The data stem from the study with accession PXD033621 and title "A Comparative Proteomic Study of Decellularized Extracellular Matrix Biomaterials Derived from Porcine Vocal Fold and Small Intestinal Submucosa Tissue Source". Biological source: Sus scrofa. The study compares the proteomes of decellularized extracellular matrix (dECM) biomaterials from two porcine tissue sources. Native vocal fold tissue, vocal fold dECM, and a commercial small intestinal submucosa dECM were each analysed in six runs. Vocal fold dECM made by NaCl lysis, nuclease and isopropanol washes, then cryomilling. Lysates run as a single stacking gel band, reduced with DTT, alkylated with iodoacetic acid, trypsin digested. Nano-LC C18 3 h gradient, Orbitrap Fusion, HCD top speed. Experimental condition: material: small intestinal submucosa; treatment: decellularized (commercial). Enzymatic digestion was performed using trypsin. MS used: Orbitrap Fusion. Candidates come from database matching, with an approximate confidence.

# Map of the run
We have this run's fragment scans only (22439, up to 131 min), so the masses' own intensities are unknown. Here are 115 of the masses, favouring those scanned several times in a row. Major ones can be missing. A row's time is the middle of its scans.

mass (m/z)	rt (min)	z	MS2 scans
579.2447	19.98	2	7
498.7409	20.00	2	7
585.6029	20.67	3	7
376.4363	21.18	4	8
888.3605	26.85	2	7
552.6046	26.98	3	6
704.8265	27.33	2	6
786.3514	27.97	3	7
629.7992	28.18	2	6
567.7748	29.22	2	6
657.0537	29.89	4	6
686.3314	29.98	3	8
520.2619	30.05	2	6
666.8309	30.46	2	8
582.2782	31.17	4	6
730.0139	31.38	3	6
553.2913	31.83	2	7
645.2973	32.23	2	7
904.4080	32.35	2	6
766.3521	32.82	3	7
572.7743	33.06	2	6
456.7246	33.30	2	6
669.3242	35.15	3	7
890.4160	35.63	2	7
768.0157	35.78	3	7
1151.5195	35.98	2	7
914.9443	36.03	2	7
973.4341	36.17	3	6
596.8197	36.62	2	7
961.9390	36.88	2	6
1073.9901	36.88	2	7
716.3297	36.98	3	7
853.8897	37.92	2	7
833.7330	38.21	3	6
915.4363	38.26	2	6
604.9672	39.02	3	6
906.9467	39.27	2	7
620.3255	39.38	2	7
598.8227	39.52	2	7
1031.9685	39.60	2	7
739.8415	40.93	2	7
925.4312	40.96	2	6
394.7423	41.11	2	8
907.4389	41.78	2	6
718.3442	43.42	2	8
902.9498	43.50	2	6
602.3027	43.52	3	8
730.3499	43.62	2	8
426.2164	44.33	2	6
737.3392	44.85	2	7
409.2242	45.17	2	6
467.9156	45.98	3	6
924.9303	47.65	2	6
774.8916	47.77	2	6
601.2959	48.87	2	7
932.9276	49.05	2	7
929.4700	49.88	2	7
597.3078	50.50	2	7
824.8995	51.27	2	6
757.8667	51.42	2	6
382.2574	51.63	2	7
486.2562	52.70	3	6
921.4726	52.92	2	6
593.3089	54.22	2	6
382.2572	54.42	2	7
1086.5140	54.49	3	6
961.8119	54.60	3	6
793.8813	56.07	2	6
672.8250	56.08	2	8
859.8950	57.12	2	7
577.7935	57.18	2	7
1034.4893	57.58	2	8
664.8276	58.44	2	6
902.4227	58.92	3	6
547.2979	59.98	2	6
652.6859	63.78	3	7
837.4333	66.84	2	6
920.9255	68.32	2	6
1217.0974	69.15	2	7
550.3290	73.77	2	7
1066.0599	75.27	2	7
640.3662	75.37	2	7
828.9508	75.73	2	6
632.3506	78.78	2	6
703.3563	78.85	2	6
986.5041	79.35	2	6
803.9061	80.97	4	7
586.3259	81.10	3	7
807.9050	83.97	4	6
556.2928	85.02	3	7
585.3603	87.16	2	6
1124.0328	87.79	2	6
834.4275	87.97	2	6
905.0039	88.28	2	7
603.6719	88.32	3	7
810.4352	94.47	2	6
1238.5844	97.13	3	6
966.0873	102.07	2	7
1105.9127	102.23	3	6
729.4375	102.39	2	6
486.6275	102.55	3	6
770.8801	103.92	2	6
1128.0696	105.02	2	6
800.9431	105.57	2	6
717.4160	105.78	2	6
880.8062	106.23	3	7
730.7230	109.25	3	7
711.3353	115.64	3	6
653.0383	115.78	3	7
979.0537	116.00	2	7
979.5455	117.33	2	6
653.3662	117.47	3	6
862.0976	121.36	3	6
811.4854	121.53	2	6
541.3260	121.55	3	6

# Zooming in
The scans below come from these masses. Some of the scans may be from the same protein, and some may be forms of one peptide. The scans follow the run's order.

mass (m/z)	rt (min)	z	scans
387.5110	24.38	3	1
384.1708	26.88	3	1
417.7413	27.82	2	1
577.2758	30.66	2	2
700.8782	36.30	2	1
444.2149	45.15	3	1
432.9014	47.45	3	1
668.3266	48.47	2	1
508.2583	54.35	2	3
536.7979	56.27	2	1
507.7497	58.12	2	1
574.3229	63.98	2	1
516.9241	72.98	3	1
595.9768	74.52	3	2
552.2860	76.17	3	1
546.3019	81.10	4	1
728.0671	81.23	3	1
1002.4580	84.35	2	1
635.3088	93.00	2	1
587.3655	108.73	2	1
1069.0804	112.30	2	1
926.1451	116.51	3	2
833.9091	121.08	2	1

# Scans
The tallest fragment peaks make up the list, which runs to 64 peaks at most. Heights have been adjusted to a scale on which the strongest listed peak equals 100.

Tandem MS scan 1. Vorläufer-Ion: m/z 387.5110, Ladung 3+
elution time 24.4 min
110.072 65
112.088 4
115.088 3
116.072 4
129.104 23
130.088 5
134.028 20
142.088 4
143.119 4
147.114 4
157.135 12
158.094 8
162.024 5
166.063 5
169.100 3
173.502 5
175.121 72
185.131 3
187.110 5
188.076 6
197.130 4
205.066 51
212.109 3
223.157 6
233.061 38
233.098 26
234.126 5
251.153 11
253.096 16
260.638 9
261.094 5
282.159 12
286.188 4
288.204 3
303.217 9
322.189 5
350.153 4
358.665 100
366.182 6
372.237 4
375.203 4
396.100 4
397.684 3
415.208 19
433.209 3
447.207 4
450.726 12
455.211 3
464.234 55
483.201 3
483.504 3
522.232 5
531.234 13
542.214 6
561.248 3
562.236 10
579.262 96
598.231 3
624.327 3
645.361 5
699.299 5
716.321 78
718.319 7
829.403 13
Assignments: 110.072 [imm. H] | 112.088 [imm. R-17] | 157.135 [internal AL-28] | 158.094 [y1-17] | 175.121 [y1] | 185.131 [internal AL] | 205.066 [internal C[+58.0055]A-28] | 223.157 [internal LH-28] | 233.061 [internal C[+58.0055]A] | 233.098 [a2] | 251.153 [internal LH] | 253.096 [internal HD] | 261.094 [b2] | 286.188 [y2-17] | 303.217 [y2] | 322.189 [internal ALH] | 350.153 [y5-17^2] | 358.665 [y5^2] | 366.182 [internal LHD] | 415.208 [y6^2] | 447.207 [y3-17] | 450.726 [y7^2] | 464.234 [y3] | 522.232 [y8-18^2] | 531.234 [y8^2] | 561.248 [y4-18] | 562.236 [y4-17] | 579.262 [y4] | 699.299 [y5-17] | 716.321 [y5] | 829.403 [y6]
Rank 1: VC[+58.0055]ALHDC[+58.0055]KR 99%
From: Collagen alpha-5(VI) chain (COL6A5, A0A8D1H7U8)

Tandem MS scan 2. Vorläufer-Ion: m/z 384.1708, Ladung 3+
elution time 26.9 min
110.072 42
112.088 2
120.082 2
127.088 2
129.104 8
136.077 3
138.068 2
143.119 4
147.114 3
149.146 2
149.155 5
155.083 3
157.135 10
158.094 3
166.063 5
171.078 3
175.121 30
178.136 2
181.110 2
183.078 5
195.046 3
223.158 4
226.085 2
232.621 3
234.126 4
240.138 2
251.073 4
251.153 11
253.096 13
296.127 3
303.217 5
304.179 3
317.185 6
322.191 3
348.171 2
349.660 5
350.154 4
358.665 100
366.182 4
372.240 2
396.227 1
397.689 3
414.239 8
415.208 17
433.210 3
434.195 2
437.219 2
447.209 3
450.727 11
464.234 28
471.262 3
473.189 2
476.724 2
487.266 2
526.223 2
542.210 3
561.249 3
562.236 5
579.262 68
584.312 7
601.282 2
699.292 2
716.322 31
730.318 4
Relative to scan 1, the neutral mass is about 10.02 Da lighter. The peaks in common include scan 1's y1, y2, y3, y4, y5, y5^2, y6^2 and y7^2. Moved by the same mass, divided by the ion's charge: that scan's b2 to 251.073, y8^2 to 526.223.
Assignments: 110.072 [imm. H] | 112.088 [imm. R-17] | 158.094 [y1-17] | 175.121 [y1] | 223.158 [internal LH-28] | 232.621 [y3^2] | 251.073 [b2] | 251.153 [internal LH] | 253.096 [internal HD] | 303.217 [y2] | 322.191 [internal ALH] | 349.660 [y5-18^2] | 350.154 [y5-17^2] | 358.665 [y5^2] | 366.182 [internal LHD] | 415.208 [y6^2] | 437.219 [internal ALHD] | 447.209 [y3-17] | 450.727 [y7^2] | 464.234 [y3] | 473.189 [internal C[+47.9847]ALH] | 526.223 [y8^2] | 542.210 [internal HDC[+58.0055]K] | 561.249 [y4-18] | 562.236 [y4-17] | 579.262 [y4] | 699.292 [y5-17] | 716.322 [y5]
Rank 1: VC[+47.9847]ALHDC[+58.0055]KR 90%
From: Collagen alpha-5(VI) chain (COL6A5, A0A8D1H7U8)

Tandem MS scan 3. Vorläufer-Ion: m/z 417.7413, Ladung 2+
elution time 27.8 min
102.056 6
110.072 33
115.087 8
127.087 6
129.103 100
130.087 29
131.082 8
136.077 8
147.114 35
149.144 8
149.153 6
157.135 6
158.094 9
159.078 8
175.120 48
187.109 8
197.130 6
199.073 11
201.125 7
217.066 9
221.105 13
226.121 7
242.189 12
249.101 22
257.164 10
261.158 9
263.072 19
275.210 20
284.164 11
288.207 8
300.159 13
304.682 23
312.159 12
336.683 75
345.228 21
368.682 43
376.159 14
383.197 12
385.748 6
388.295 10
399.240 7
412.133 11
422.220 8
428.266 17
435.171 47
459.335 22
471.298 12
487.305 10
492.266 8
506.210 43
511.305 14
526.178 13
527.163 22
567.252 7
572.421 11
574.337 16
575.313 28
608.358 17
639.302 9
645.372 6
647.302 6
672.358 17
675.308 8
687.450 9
Assignments: 129.103 [y1-18] | 130.087 [y1-17] | 147.114 [y1] | 199.073 [b2-64] | 263.072 [b2] | 275.210 [y2] | 312.159 [b3-64] | 376.159 [b3] | 383.197 [b4-64] | 385.748 [precursor-64^2] | 388.295 [y3] | 459.335 [y4] | 572.421 [y5] | 687.450 [y6]
Rank 1: M[+15.9949]DLALKK 99%
From: Collagen alpha-5(VI) chain (COL6A5, A0A8D1H7U8)

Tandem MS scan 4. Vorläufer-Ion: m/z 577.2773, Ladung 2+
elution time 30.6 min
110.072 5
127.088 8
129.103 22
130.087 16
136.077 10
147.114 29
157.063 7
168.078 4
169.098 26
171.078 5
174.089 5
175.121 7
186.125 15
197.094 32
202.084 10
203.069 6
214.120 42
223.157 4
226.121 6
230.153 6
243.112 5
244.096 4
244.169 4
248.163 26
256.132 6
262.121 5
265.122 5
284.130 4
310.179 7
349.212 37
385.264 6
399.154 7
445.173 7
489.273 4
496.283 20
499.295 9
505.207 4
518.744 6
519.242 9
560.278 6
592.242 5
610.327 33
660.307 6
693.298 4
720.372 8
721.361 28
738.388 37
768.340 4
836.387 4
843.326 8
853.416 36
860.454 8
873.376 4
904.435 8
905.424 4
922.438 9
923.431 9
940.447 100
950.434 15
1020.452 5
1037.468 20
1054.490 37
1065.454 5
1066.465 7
Assignments: 129.103 [y1-18] | 130.087 [y1-17] | 147.114 [y1] | 174.089 [internal NS-28] | 186.125 [a2] | 197.094 [b2-17] | 202.084 [internal NS] | 203.069 [internal SD] | 214.120 [b2] | 230.153 [y2-18] | 243.112 [internal QN] | 244.096 [internal DQ] | 248.163 [y2] | 262.121 [internal NF] | 284.130 [b3-17] | 349.212 [y3] | 399.154 [b4-17] | 445.173 [internal NSDQ] | 496.283 [y4] | 505.207 [internal DQNF] | 518.744 [y9-18^2] | 519.242 [y9-17^2] | 610.327 [y5] | 720.372 [y6-18] | 721.361 [y6-17] | 738.388 [y6] | 836.387 [y7-17] | 853.416 [y7] | 922.438 [y8-18] | 940.447 [y8] | 1037.468 [y9-17] | 1054.490 [y9]
Rank 1: VNSDQNFTTK 99%
From: Collagen alpha-5(VI) chain (COL6A5, A0A8D1H7U8)

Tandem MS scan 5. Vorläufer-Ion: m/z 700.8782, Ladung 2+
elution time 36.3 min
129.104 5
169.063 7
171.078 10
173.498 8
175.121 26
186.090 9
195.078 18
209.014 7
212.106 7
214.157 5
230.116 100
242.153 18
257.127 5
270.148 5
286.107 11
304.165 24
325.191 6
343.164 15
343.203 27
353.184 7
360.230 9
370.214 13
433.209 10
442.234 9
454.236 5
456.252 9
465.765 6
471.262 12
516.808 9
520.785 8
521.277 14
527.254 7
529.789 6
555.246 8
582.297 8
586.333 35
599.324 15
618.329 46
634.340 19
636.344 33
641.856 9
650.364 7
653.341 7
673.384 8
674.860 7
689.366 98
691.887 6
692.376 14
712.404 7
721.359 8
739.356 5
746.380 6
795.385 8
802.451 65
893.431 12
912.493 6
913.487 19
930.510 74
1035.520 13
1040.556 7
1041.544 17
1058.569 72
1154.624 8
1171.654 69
Assignments: 175.121 [y1] | 212.106 [b2-18] | 214.157 [internal QL-28] | 230.116 [b2] | 242.153 [internal QL] | 257.127 [internal QQ] | 304.165 [y2] | 325.191 [b3-18] | 343.203 [b3] | 370.214 [internal QLQ] | 433.209 [y3] | 454.236 [b4-17] | 465.765 [y8^2] | 471.262 [b4] | 520.785 [y9-18^2] | 521.277 [y9-17^2] | 529.789 [y9^2] | 582.297 [b5-17] | 586.333 [y10^2] | 599.324 [b5] | 618.329 [y5] | 650.364 [y11^2] | 689.366 [y6] | 691.887 [precursor-18^2] | 692.376 [precursor-17^2] | 712.404 [b6] | 802.451 [y7] | 912.493 [y8-18] | 913.487 [y8-17] | 930.510 [y8] | 1040.556 [y9-18] | 1041.544 [y9-17] | 1058.569 [y9] | 1154.624 [y10-17] | 1171.654 [y10]
Rank 1: TQLQQIAGKEER 99%
From: Collagen alpha-5(VI) chain (COL6A5, A0A8D1H7U8)

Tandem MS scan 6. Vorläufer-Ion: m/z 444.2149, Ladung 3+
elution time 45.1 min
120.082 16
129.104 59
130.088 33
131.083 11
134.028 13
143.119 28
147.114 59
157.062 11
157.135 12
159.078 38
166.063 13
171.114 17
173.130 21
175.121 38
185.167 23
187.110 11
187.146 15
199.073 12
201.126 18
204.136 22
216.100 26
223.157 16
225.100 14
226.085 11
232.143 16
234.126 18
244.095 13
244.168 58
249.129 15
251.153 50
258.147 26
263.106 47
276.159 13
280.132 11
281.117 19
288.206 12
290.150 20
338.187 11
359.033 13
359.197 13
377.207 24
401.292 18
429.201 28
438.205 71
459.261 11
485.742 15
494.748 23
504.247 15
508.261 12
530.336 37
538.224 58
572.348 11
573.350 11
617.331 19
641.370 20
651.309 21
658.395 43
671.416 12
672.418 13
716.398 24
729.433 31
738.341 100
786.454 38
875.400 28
Assignments: 129.104 [y1-18] | 130.088 [y1-17] | 147.114 [y1] | 216.100 [a2] | 226.085 [b2-18] | 244.095 [b2] | 258.147 [y2-18] | 276.159 [y2] | 338.187 [internal LHS] | 359.197 [y3-18] | 377.207 [y3] | 429.201 [y7-18^2] | 438.205 [y7^2] | 485.742 [y8-18^2] | 494.748 [y8^2] | 538.224 [y4] | 651.309 [y5] | 738.341 [y6] | 875.400 [y7]
Rank 1: NEVLHSIC[+58.0055]TEK 99%
From: Collagen alpha-5(VI) chain (COL6A5, A0A8D1H7U8)
Probably mixed in: TGAQELLR, 2+, precursor 444.25. Ions: 159.078 [b2] | 175.121 [y1] | 288.206 [y2] | 401.292 [y3] | 530.336 [y4] | 658.395 [y5] | 729.433 [y6] | 786.454 [y7]

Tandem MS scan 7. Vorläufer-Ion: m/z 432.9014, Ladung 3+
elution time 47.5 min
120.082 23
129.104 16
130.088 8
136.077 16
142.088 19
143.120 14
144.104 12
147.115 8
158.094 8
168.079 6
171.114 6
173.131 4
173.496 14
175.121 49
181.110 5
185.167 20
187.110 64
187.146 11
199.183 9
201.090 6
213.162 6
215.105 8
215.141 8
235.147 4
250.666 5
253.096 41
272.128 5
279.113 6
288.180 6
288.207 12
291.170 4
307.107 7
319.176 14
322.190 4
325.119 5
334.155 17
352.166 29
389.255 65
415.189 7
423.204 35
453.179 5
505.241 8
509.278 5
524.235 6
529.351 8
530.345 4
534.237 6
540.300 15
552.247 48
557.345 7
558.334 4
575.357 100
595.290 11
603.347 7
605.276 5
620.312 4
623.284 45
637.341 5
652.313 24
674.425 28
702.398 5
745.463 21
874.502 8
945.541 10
Assignments: 143.120 [internal VA-28] | 158.094 [y1-17] | 171.114 [internal VA] | 175.121 [y1] | 187.110 [internal DV-28] | 187.146 [internal TL-28] | 201.090 [internal AE] | 215.105 [internal DV] | 215.141 [internal TL] | 253.096 [b2] | 272.128 [internal AEA] | 288.180 [y4^2] | 288.207 [y2] | 334.155 [b3-18] | 352.166 [b3] | 389.255 [y3] | 415.189 [internal DVAE] | 423.204 [b4] | 534.237 [b5-18] | 552.247 [b5] | 557.345 [y4-18] | 558.334 [y4-17] | 575.357 [y4] | 595.290 [a6] | 605.276 [b6-18] | 623.284 [b6] | 674.425 [y5] | 745.463 [y6] | 874.502 [y7] | 945.541 [y8]
Rank 1: HDVAEAVK[+58.0055]TLR 75%
From: Collagen alpha-5(VI) chain (COL6A5, A0A8D1H7U8), if the peptide is right

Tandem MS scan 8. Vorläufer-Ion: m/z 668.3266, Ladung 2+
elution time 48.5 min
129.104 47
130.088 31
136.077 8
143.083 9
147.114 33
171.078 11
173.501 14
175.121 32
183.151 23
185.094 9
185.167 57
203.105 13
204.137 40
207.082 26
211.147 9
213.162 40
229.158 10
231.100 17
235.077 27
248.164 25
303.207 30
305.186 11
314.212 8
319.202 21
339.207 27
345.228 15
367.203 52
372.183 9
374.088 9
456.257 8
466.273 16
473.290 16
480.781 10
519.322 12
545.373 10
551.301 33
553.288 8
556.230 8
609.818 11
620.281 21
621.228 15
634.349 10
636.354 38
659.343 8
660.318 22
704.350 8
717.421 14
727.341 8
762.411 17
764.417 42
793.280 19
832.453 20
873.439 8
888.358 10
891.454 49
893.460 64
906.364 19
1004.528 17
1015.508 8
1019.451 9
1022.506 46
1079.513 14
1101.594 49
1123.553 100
Assignments: 129.104 [y1-18] | 130.088 [y1-17] | 147.114 [y1] | 171.078 [b2-64] | 204.137 [y2] | 207.082 [a2] | 235.077 [b2] | 305.186 [y3] | 519.322 [y5] | 551.301 [y10^2] | 634.349 [y6] | 762.411 [y7] | 873.439 [y8-18] | 891.454 [y8] | 1101.594 [y10]
Rank 1: M[+15.9949]SPIEQN[+0.9840]TLTGK 95%
From: Collagen alpha-5(VI) chain (COL6A5, A0A8D1H7U8)

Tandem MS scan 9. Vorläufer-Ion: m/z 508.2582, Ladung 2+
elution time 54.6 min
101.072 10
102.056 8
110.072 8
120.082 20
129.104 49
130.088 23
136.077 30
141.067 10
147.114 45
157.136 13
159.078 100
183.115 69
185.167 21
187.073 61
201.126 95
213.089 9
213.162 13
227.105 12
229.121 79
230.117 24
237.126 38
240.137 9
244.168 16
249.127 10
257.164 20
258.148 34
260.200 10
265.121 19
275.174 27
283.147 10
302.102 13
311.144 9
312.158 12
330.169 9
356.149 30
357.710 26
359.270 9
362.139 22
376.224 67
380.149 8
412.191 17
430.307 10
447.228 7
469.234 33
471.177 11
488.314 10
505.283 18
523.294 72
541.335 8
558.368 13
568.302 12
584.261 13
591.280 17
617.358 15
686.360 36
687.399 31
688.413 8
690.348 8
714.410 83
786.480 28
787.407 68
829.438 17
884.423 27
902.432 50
Assignments: 101.072 [imm. Q] | 120.082 [imm. F] | 129.104 [y1-18] | 130.088 [y1-17] | 136.077 [imm. Y] | 147.114 [y1] | 201.126 [a2] | 229.121 [b2] | 230.117 [internal TQ] | 237.126 [internal TY-28] | 249.127 [internal FT] | 257.164 [y2-18] | 258.148 [y2-17] | 265.121 [internal TY] | 275.174 [y2] | 283.147 [internal YF-28] | 311.144 [internal YF] | 312.158 [b3-18] | 330.169 [b3] | 362.139 [internal DTY-18] | 376.224 [y3] | 380.149 [internal DTY] | 412.191 [internal TYF] | 505.283 [y4-18] | 523.294 [y4] | 686.360 [y5] | 787.407 [y6] | 884.423 [y7-18] | 902.432 [y7]
Rank 1: LDTYFTQK 99%
From: Collagen alpha-5(VI) chain (COL6A5, A0A8D1H7U8)

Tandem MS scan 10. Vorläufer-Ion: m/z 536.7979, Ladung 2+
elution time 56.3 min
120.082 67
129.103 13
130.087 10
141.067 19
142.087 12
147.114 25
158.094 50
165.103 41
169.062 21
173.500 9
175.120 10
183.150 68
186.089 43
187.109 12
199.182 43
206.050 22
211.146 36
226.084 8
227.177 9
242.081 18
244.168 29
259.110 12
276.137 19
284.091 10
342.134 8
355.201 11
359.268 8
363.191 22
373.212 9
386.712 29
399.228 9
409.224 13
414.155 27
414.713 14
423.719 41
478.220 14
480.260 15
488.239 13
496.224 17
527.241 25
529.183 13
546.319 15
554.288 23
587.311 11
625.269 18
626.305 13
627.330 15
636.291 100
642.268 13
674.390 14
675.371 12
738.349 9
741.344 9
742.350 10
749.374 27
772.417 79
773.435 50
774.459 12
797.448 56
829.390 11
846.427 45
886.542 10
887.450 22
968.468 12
Assignments: 129.103 [y1-18] | 130.087 [y1-17] | 147.114 [y1] | 199.182 [a2] | 227.177 [b2] | 363.191 [y3] | 414.713 [y8-18^2] | 423.719 [y8^2] | 478.220 [y4] | 480.260 [y9^2] | 636.291 [y6] | 749.374 [y7] | 797.448 [b8] | 846.427 [y8]
Rank 1: LLPITGN[+0.9840]SEK 98%
From: Collagen alpha-5(VI) chain (COL6A5, A0A8D1H7U8)

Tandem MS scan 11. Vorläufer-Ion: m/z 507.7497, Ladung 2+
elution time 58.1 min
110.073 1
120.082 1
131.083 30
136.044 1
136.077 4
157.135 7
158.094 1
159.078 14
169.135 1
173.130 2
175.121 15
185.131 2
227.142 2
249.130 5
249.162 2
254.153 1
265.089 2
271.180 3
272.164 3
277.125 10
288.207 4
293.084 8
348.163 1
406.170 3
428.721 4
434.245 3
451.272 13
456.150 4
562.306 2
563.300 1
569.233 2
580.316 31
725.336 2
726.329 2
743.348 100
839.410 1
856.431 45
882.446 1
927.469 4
Assignments: 131.083 [a2] | 136.077 [imm. Y] | 157.135 [internal AI-28] | 158.094 [y1-17] | 159.078 [b2] | 175.121 [y1] | 185.131 [internal AI] | 249.130 [internal IM[+31.9898]-28] | 254.153 [b3-18] | 265.089 [internal M[+31.9898]E-28] | 271.180 [y2-17] | 272.164 [b3] | 277.125 [internal IM[+31.9898]] | 288.207 [y2] | 293.084 [internal M[+31.9898]E] | 348.163 [internal AIM[+31.9898]] | 406.170 [internal IM[+31.9898]E] | 428.721 [y6^2] | 434.245 [y3-17] | 451.272 [y3] | 456.150 [internal M[+31.9898]EY] | 562.306 [y4-18] | 569.233 [internal IM[+31.9898]EY] | 580.316 [y4] | 725.336 [y5-18] | 743.348 [y5] | 839.410 [y6-17] | 856.431 [y6] | 927.469 [y7]
Rank 1: SAIM[+31.9898]EYLR 90%
From: Collagen alpha-5(VI) chain (COL6A5, A0A8D1H7U8)

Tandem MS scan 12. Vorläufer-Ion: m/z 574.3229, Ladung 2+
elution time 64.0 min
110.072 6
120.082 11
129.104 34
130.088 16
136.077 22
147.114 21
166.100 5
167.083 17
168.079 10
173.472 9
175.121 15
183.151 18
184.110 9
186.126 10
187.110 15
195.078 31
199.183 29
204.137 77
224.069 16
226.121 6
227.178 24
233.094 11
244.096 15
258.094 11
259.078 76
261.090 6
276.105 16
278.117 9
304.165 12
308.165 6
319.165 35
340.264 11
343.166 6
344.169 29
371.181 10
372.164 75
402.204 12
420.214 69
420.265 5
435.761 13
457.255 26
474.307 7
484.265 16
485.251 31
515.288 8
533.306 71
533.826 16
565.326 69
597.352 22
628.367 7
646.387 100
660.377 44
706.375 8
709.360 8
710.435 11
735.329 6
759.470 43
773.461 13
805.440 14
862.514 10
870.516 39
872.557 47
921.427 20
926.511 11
Assignments: 129.104 [y1-18] | 130.088 [y1-17] | 147.114 [y1] | 186.126 [y2-18] | 187.110 [y2-17] | 199.183 [internal LI-28] | 204.137 [y2] | 227.178 [internal LI] | 258.094 [b2-18] | 259.078 [b2-17] | 276.105 [b2] | 319.165 [y3] | 340.264 [internal LII] | 371.181 [b3-18] | 372.164 [b3-17] | 402.204 [y4-18] | 420.214 [y4] | 484.265 [b4-18] | 485.251 [b4-17] | 515.288 [y5-18] | 565.326 [precursor-18^2] | 597.352 [b5-18] | 646.387 [y6] | 710.435 [b6-18] | 759.470 [y7] | 872.557 [y8] | 926.511 [b8-18]
Rank 1: QM[+15.9949]LIIITDGK 99%
From: Collagen alpha-5(VI) chain (COL6A5, A0A8D1H7U8)

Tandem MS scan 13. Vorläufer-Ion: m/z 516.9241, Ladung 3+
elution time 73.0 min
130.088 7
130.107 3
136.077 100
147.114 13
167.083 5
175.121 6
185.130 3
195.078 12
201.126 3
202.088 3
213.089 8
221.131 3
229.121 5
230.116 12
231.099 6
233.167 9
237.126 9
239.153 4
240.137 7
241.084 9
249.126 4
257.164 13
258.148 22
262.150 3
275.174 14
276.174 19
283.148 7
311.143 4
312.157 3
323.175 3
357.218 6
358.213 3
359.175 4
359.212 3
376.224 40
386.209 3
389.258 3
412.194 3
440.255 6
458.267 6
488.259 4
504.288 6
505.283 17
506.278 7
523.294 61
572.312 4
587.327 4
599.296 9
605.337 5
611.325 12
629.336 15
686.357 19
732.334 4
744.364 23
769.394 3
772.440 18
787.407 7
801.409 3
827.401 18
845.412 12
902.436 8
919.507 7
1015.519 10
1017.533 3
Against scan 9, this peptide measures about 533.25 Da heavier. Shared peaks include that scan's y1, y2, y3, y4, y5, y6 and y7.
Assignments: 130.088 [y1-17] | 136.077 [imm. Y] | 147.114 [y1] | 201.126 [internal LD-28] | 221.131 [internal FT-28] | 229.121 [internal LD] | 230.116 [internal TQ] | 231.099 [a2] | 241.084 [b2-18] | 249.126 [internal FT] | 257.164 [y2-18] | 258.148 [y2-17] | 262.150 [y4^2] | 275.174 [y2] | 276.174 [internal FK] | 283.148 [internal YF-28] | 311.143 [internal YF] | 357.218 [internal KLD] | 358.213 [y3-18] | 376.224 [y3] | 389.258 [internal FKL] | 412.194 [internal TYF] | 458.267 [internal KLDT] | 504.288 [internal FKLD] | 505.283 [y4-18] | 523.294 [y4] | 572.312 [y9^2] | 629.336 [b5-18] | 686.357 [y5] | 744.364 [b6-18] | 769.394 [y6-18] | 787.407 [y6] | 845.412 [b7-18] | 902.436 [y7] | 1015.519 [y8]
Rank 1: EEFKLDTYFTQK 99%
From: Collagen alpha-5(VI) chain (COL6A5, A0A8D1H7U8)

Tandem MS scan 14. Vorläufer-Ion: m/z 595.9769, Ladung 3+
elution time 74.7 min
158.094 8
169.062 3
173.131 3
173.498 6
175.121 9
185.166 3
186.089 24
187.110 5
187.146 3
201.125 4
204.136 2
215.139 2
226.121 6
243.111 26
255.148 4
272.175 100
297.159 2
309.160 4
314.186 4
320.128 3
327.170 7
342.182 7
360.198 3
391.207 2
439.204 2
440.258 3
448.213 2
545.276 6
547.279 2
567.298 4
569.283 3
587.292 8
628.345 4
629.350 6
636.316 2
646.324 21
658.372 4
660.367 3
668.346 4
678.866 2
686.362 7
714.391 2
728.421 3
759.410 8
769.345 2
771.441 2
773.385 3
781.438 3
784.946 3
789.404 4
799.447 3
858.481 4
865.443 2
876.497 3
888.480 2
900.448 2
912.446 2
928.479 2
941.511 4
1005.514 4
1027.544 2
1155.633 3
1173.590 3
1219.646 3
Assignments: 158.094 [a2] | 169.062 [b2-17] | 175.121 [y1] | 186.089 [b2] | 226.121 [internal PQ] | 243.111 [b3] | 255.148 [y2-17] | 272.175 [y2] | 309.160 [internal PQT-18] | 314.186 [a4] | 327.170 [internal PQT] | 342.182 [b4] | 360.198 [internal LM[+15.9949]V] | 440.258 [internal PQTL] | 545.276 [y5] | 567.298 [b6] | 587.292 [internal PQTLM[+15.9949]] | 646.324 [y6] | 668.346 [b7] | 686.362 [internal PQTLM[+15.9949]V] | 759.410 [y7] | 781.438 [b8] | 858.481 [y8] | 928.479 [b9] | 941.511 [y9-64] | 1005.514 [y9] | 1027.544 [b10] | 1219.646 [y11]
Rank 1: NAGVPQTLM[+15.9949]VITSADPR 99%
From: Collagen alpha-5(VI) chain (COL6A5, A0A8D1H7U8)

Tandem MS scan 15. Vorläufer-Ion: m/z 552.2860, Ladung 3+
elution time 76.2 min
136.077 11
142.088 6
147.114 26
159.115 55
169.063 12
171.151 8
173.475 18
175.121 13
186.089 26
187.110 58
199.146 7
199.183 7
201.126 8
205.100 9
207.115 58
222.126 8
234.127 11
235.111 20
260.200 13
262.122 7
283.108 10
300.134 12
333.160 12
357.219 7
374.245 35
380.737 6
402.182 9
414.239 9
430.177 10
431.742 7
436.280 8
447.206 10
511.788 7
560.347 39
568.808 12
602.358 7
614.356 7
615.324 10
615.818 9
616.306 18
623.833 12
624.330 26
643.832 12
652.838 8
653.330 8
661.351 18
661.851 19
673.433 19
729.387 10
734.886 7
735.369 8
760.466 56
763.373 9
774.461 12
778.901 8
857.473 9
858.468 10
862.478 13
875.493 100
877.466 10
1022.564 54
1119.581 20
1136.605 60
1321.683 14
Assignments: 147.114 [y1] | 159.115 [a2] | 186.089 [internal GQ] | 187.110 [b2] | 201.126 [internal SL] | 205.100 [internal FG] | 207.115 [internal SF-28] | 234.127 [internal NF-28] | 235.111 [internal SF] | 260.200 [y2] | 262.122 [internal NF] | 300.134 [internal GQN] | 333.160 [internal FGQ] | 357.219 [y3-17] | 374.245 [y3] | 380.737 [y6^2] | 414.239 [internal LK[+58.0055]N] | 447.206 [internal FGQN] | 511.788 [y8^2] | 560.347 [y4] | 568.808 [y9^2] | 623.833 [y10-18^2] | 624.330 [y10-17^2] | 652.838 [y11-17^2] | 661.351 [y11^2] | 661.851 [y11^2 isotope] | 673.433 [y5] | 734.886 [y12^2] | 760.466 [y6] | 858.468 [y7-17] | 875.493 [y7] | 1022.564 [y8] | 1119.581 [y9-17] | 1136.605 [y9] | 1321.683 [y11]
Rank 1: VSFGQNFDSLK[+58.0055]NIK 75%
From: Collagen alpha-5(VI) chain (COL6A5, A0A8D1H7U8), if the peptide is right

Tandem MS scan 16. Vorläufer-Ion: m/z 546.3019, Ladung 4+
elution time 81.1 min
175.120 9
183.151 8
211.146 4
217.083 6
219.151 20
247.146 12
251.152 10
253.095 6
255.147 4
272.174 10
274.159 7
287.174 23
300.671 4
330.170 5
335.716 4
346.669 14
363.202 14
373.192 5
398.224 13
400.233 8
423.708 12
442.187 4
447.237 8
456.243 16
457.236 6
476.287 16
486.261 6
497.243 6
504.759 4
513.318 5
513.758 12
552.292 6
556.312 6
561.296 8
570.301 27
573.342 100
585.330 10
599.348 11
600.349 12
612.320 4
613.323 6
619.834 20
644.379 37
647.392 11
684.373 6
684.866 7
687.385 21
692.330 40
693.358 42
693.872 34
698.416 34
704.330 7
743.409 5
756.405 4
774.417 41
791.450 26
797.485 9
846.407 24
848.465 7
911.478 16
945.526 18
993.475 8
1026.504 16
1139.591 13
Assignments: 175.120 [y1] | 255.147 [y2-17] | 272.174 [y2] | 400.233 [y3] | 447.237 [y8-18^2] | 456.243 [y8^2] | 457.236 [internal ELDV] | 486.261 [internal KELD] | 513.318 [y4] | 513.758 [y9^2] | 561.296 [y10-18^2] | 570.301 [y10^2] | 599.348 [b5] | 600.349 [y5] | 619.834 [y11^2] | 684.373 [y12-18^2] | 687.385 [y6] | 698.416 [b6] | 756.405 [y7-18] | 774.417 [y7] | 797.485 [b7] | 911.478 [y8] | 1026.504 [y9] | 1139.591 [y10]
Rank 1: IKELDVVFVLDHSSSIQPR 99%
From: Collagen alpha-5(VI) chain (COL6A5, A0A8D1H7U8)

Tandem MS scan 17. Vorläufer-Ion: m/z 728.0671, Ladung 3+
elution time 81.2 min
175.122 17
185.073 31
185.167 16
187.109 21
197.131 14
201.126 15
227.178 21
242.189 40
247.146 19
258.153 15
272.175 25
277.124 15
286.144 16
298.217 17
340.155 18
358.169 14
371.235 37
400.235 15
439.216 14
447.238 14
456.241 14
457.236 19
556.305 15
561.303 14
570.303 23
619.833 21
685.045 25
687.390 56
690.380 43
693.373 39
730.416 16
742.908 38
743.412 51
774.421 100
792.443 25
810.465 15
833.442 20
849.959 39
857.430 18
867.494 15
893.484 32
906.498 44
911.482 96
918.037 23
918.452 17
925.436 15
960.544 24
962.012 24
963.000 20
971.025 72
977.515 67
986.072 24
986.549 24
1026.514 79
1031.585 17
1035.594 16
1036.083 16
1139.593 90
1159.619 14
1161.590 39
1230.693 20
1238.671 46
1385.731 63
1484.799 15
The same neutral mass as scan 16, at another charge and at about the same time. Shared peaks include scan 16's y6, y7, y8, y8^2, y9, y10, y10^2 and y11^2.
Assignments: 175.122 [y1] | 201.126 [internal SI] | 242.189 [b2] | 247.146 [internal VF] | 272.175 [y2] | 340.155 [internal ELD-18] | 358.169 [internal ELD] | 371.235 [b3] | 400.235 [y3] | 447.238 [y8-18^2] | 456.241 [y8^2] | 457.236 [internal ELDV] | 561.303 [y10-18^2] | 570.303 [y10^2] | 619.833 [y11^2] | 687.390 [y6] | 690.380 [y18^3] | 693.373 [y12^2] | 742.908 [y13^2] | 743.412 [y13^2 isotope] | 774.421 [y7] | 792.443 [y14^2] | 849.959 [y15^2] | 893.484 [y8-18] | 906.498 [y16^2] | 911.482 [y8] | 962.012 [y17-18^2] | 971.025 [y17^2] | 1026.514 [y9] | 1139.593 [y10] | 1238.671 [y11] | 1385.731 [y12] | 1484.799 [y13]
Rank 1: IKELDVVFVLDHSSSIQPR 99%
From: Collagen alpha-5(VI) chain (COL6A5, A0A8D1H7U8)
Probably mixed in: ILAQATSDLVNAIK, 2+, precursor 728.92. Ions: 227.178 [b2] | 298.217 [b3] | 960.544 [y9] | 1031.585 [y10] | 1230.693 [y12]

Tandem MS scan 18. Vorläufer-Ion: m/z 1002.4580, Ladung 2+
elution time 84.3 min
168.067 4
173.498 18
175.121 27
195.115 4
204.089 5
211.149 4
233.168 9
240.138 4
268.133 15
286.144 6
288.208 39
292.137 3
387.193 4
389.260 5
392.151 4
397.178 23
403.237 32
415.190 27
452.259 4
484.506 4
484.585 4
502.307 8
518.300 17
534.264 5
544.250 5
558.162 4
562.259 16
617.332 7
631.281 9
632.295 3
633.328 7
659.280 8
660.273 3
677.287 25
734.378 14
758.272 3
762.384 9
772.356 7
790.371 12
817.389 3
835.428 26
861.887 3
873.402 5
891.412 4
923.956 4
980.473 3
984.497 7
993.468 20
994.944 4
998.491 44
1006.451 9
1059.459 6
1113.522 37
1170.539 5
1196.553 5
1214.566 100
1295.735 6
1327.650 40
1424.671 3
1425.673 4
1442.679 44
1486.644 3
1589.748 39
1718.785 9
Assignments: 175.121 [y1] | 268.133 [b2-18] | 286.144 [b2] | 288.208 [y2] | 387.193 [a3] | 389.260 [y3] | 392.151 [internal EFD] | 397.178 [b3-18] | 415.190 [b3] | 518.300 [y4] | 534.264 [a4] | 544.250 [b4-18] | 562.259 [b4] | 633.328 [y5] | 659.280 [b5-18] | 677.287 [b5] | 734.378 [y6] | 772.356 [b6-18] | 790.371 [b6] | 835.428 [y7] | 873.402 [b7-18] | 923.956 [y15^2] | 980.473 [y8-18] | 993.468 [precursor-18^2] | 998.491 [y8] | 1006.451 [b8] | 1113.522 [y9] | 1196.553 [y10-18] | 1214.566 [y10] | 1327.650 [y11] | 1424.671 [y12-18] | 1425.673 [y12-18 isotope] | 1442.679 [y12] | 1486.644 [b12] | 1589.748 [y13] | 1718.785 [y14]
Rank 1: [+27.9949]-EKEFDITDYTTDETLR 85%
From: Collagen alpha-5(VI) chain (COL6A5, A0A8D1H7U8)

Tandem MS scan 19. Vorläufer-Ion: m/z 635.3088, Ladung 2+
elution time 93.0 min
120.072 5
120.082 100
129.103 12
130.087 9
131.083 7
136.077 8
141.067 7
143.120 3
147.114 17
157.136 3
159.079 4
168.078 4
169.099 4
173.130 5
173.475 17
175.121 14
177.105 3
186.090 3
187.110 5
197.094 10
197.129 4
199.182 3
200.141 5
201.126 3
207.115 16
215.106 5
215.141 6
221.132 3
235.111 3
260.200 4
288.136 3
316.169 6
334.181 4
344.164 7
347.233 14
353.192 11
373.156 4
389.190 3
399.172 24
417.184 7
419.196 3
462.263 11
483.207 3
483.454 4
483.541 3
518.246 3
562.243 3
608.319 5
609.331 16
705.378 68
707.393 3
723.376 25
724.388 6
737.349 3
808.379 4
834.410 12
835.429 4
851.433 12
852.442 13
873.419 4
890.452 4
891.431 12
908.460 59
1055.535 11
Assignments: 120.082 [imm. F] | 129.103 [y1-18] | 130.087 [y1-17] | 147.114 [y1] | 173.130 [internal SL-28] | 186.090 [internal GQ] | 187.110 [a2] | 197.094 [b2-18] | 201.126 [internal SL] | 207.115 [internal SF-28] | 215.106 [b2] | 235.111 [internal SF] | 260.200 [y2] | 334.181 [a3] | 344.164 [b3-18] | 347.233 [y3] | 419.196 [b4] | 462.263 [y4] | 609.331 [y5] | 723.376 [y6] | 808.379 [b7] | 834.410 [y7-17] | 851.433 [y7] | 852.442 [y7 isotope] | 890.452 [y8-18] | 891.431 [y8-17] | 908.460 [y8] | 1055.535 [y9]
Rank 1: [+27.9949]-VSFGQNFDSLK 75%; or VS[+27.9949]FGQNFDSLK 15%
Too few site-determining ions to place the modification firmly.
From: Collagen alpha-5(VI) chain (COL6A5, A0A8D1H7U8)

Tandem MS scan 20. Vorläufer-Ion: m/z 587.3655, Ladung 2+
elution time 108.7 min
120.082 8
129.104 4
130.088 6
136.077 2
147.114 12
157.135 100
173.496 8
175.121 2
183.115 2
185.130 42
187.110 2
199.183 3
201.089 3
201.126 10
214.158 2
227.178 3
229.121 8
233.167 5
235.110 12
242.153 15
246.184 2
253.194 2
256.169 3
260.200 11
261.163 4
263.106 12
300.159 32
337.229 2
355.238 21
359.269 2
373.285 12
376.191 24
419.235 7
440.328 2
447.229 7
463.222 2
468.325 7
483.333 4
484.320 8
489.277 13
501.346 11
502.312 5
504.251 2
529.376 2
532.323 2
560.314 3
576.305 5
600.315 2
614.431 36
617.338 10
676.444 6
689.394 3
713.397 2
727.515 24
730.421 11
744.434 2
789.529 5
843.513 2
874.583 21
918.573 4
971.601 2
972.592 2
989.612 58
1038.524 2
Assignments: 120.082 [imm. F] | 129.104 [y1-18] | 130.088 [y1-17] | 147.114 [y1] | 157.135 [a2] | 185.130 [b2] | 199.183 [internal IL-28] | 201.126 [internal LD-28] | 214.158 [internal LQ-28] | 227.178 [internal IL] | 229.121 [internal LD] | 233.167 [internal FI-28] | 235.110 [internal DF-28] | 242.153 [internal LQ] | 260.200 [y2] | 261.163 [internal FI] | 263.106 [internal DF] | 300.159 [b3] | 355.238 [internal ILQ] | 373.285 [y3] | 376.191 [internal LDF] | 419.235 [a4] | 447.229 [b4] | 468.325 [internal ILQI] | 483.333 [y4-18] | 484.320 [y4-17] | 489.277 [internal LDFI] | 501.346 [y4] | 502.312 [internal FILQ] | 532.323 [a5] | 560.314 [b5] | 614.431 [y5] | 727.515 [y6] | 874.583 [y7] | 971.601 [y8-18] | 972.592 [y8-17] | 989.612 [y8]
Rank 1: ALDFILQIIK 99%
From: Collagen alpha-5(VI) chain (COL6A5, A0A8D1H7U8)

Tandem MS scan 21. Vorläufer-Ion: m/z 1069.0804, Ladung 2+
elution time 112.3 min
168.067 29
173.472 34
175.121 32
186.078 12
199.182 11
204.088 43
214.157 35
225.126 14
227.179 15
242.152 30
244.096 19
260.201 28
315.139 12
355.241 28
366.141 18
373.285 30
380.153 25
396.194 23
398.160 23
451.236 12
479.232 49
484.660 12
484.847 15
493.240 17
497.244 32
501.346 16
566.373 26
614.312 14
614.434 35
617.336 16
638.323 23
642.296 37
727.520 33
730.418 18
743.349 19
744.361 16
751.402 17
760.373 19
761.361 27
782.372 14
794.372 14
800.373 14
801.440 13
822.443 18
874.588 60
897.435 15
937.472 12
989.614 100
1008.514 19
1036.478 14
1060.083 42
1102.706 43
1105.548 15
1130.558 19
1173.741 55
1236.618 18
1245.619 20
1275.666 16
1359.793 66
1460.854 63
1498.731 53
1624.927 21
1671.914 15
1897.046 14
Compared with scan 20, the neutral mass is about 963.43 Da heavier. The peaks in common include scan 20's y2, y3, y4, y5, y6, y7 and y8.
Assignments: 199.182 [internal IL-28] | 214.157 [a2] | 225.126 [b2-17] | 227.179 [internal IL] | 242.152 [b2] | 260.201 [y2] | 355.241 [internal ILQ] | 373.285 [y3] | 396.194 [b5-17] | 497.244 [b6-17] | 501.346 [y4] | 614.434 [y5] | 727.520 [y6] | 760.373 [b8-18] | 761.361 [b8-17] | 874.588 [y7] | 989.614 [y8] | 1060.083 [precursor-18^2] | 1102.706 [y9] | 1130.558 [b12-18] | 1173.741 [y10] | 1359.793 [y12] | 1460.854 [y13]
Rank 1: QLGGGTYTGEALDFILQIIK 99%
From: Collagen alpha-5(VI) chain (COL6A5, A0A8D1H7U8)

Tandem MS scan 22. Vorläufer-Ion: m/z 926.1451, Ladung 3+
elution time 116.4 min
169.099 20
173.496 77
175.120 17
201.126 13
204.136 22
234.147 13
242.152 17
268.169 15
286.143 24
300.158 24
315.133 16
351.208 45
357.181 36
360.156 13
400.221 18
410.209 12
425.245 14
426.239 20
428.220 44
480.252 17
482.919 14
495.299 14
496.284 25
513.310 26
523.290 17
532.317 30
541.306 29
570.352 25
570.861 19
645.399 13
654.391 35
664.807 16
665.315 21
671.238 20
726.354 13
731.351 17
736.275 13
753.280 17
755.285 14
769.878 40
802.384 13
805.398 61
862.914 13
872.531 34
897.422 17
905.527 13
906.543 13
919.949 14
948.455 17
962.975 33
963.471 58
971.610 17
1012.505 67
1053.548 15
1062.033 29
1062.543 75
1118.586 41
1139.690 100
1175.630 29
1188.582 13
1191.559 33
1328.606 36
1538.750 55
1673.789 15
Assignments: 169.099 [internal AP] | 201.126 [internal SL] | 204.136 [y2] | 242.152 [b3] | 286.143 [internal GLD] | 300.158 [internal LDA] | 351.208 [y3] | 357.181 [b4] | 400.221 [a5] | 410.209 [b5-18] | 428.220 [b5] | 480.252 [y4] | 513.310 [a6] | 523.290 [b6-18] | 541.306 [b6] | 654.391 [b7] | 664.807 [y11^2] | 665.315 [y11^2 isotope] | 769.878 [y13^2] | 805.398 [y14^2] | 862.914 [y15^2] | 948.455 [y8] | 962.975 [y17^2] | 963.471 [y17^2 isotope] | 1012.505 [y18^2] | 1062.033 [y19^2] | 1118.586 [y20^2] | 1191.559 [y10] | 1328.606 [y11] | 1538.750 [y13]
Rank 1: AGLDALLVVSLN[+0.9840]APIHNEFSSFEFGK 98%
From: Collagen alpha-5(VI) chain (COL6A5, A0A8D1H7U8)

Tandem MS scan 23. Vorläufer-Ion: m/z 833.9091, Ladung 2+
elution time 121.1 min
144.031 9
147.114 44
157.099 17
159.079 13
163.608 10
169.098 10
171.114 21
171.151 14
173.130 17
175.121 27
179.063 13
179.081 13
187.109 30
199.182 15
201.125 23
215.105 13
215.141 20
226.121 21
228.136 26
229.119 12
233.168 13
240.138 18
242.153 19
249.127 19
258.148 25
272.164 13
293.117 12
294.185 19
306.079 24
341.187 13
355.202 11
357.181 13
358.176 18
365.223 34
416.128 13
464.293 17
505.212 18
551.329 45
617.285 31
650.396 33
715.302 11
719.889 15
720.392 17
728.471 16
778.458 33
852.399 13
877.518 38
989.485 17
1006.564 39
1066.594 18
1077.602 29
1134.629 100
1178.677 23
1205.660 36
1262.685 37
Assignments: 147.114 [y1] | 157.099 [b2] | 169.098 [internal VS-18] | 171.114 [internal VA] | 187.109 [internal VS] | 201.125 [internal EV-28] | 226.121 [b3-18] | 228.136 [internal VQ] | 229.119 [internal EV] | 240.138 [internal SVA-18] | 258.148 [internal SVA] | 294.185 [y2] | 306.079 [internal SC[+58.0055]G] | 357.181 [internal EVQ] | 365.223 [y3] | 464.293 [y4] | 551.329 [y5] | 650.396 [y6] | 778.458 [y7] | 877.518 [y8] | 1006.564 [y9] | 1077.602 [y10] | 1134.629 [y11] | 1205.660 [y12] | 1262.685 [y13]
Rank 1: GVSC[+58.0055]GAGAEVQVSVAFK 99%
From: Collagen alpha-5(VI) chain (COL6A5, A0A8D1H7U8)

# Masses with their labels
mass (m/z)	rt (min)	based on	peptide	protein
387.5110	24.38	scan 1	VC[+58.0055]ALHDC[+58.0055]KR	COL6A5
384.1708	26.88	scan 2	VC[+47.9847]ALHDC[+58.0055]KR	COL6A5
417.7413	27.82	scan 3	M[+15.9949]DLALKK	COL6A5
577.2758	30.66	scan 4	VNSDQNFTTK	COL6A5
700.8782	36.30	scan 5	TQLQQIAGKEER	COL6A5
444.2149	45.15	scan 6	NEVLHSIC[+58.0055]TEK	COL6A5
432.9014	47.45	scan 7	HDVAEAVK[+58.0055]TLR (uncertain)	COL6A5, if the peptide is right
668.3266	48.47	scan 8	M[+15.9949]SPIEQN[+0.9840]TLTGK	COL6A5
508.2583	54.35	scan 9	LDTYFTQK	COL6A5
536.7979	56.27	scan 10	LLPITGN[+0.9840]SEK	COL6A5
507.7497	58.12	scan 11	SAIM[+31.9898]EYLR	COL6A5
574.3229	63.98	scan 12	QM[+15.9949]LIIITDGK	COL6A5
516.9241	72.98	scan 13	EEFKLDTYFTQK	COL6A5
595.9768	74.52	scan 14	NAGVPQTLM[+15.9949]VITSADPR	COL6A5
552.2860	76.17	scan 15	VSFGQNFDSLK[+58.0055]NIK (uncertain)	COL6A5, if the peptide is right
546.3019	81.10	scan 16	IKELDVVFVLDHSSSIQPR	COL6A5
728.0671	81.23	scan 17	IKELDVVFVLDHSSSIQPR	COL6A5
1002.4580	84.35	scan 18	[+27.9949]-EKEFDITDYTTDETLR	COL6A5
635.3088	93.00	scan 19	[+27.9949]-VSFGQNFDSLK (site uncertain)	COL6A5
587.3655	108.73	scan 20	ALDFILQIIK	COL6A5
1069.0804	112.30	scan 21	QLGGGTYTGEALDFILQIIK	COL6A5
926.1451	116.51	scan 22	AGLDALLVVSLN[+0.9840]APIHNEFSSFEFGK	COL6A5
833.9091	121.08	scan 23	GVSC[+58.0055]GAGAEVQVSVAFK	COL6A5

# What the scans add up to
- Scans 1, 2, 3, 4, 5, 6, 8, 9, 10, 11, 12, 13, 14, 16, 17, 18, 19, 20, 21, 22 and 23: 19 peptides of Collagen alpha-5(VI) chain (COL6A5, A0A8D1H7U8). These scans cover residues 486-501, 509-528, 579-601, 605-615, 673-684, 693-704, 796-823, 868-875, 911-920, 1077-1083, 1097-1113, 1143-1152, 1226-1252 and 1323-1348 of its 2593 residues. Scans 7 and 15 may belong here too.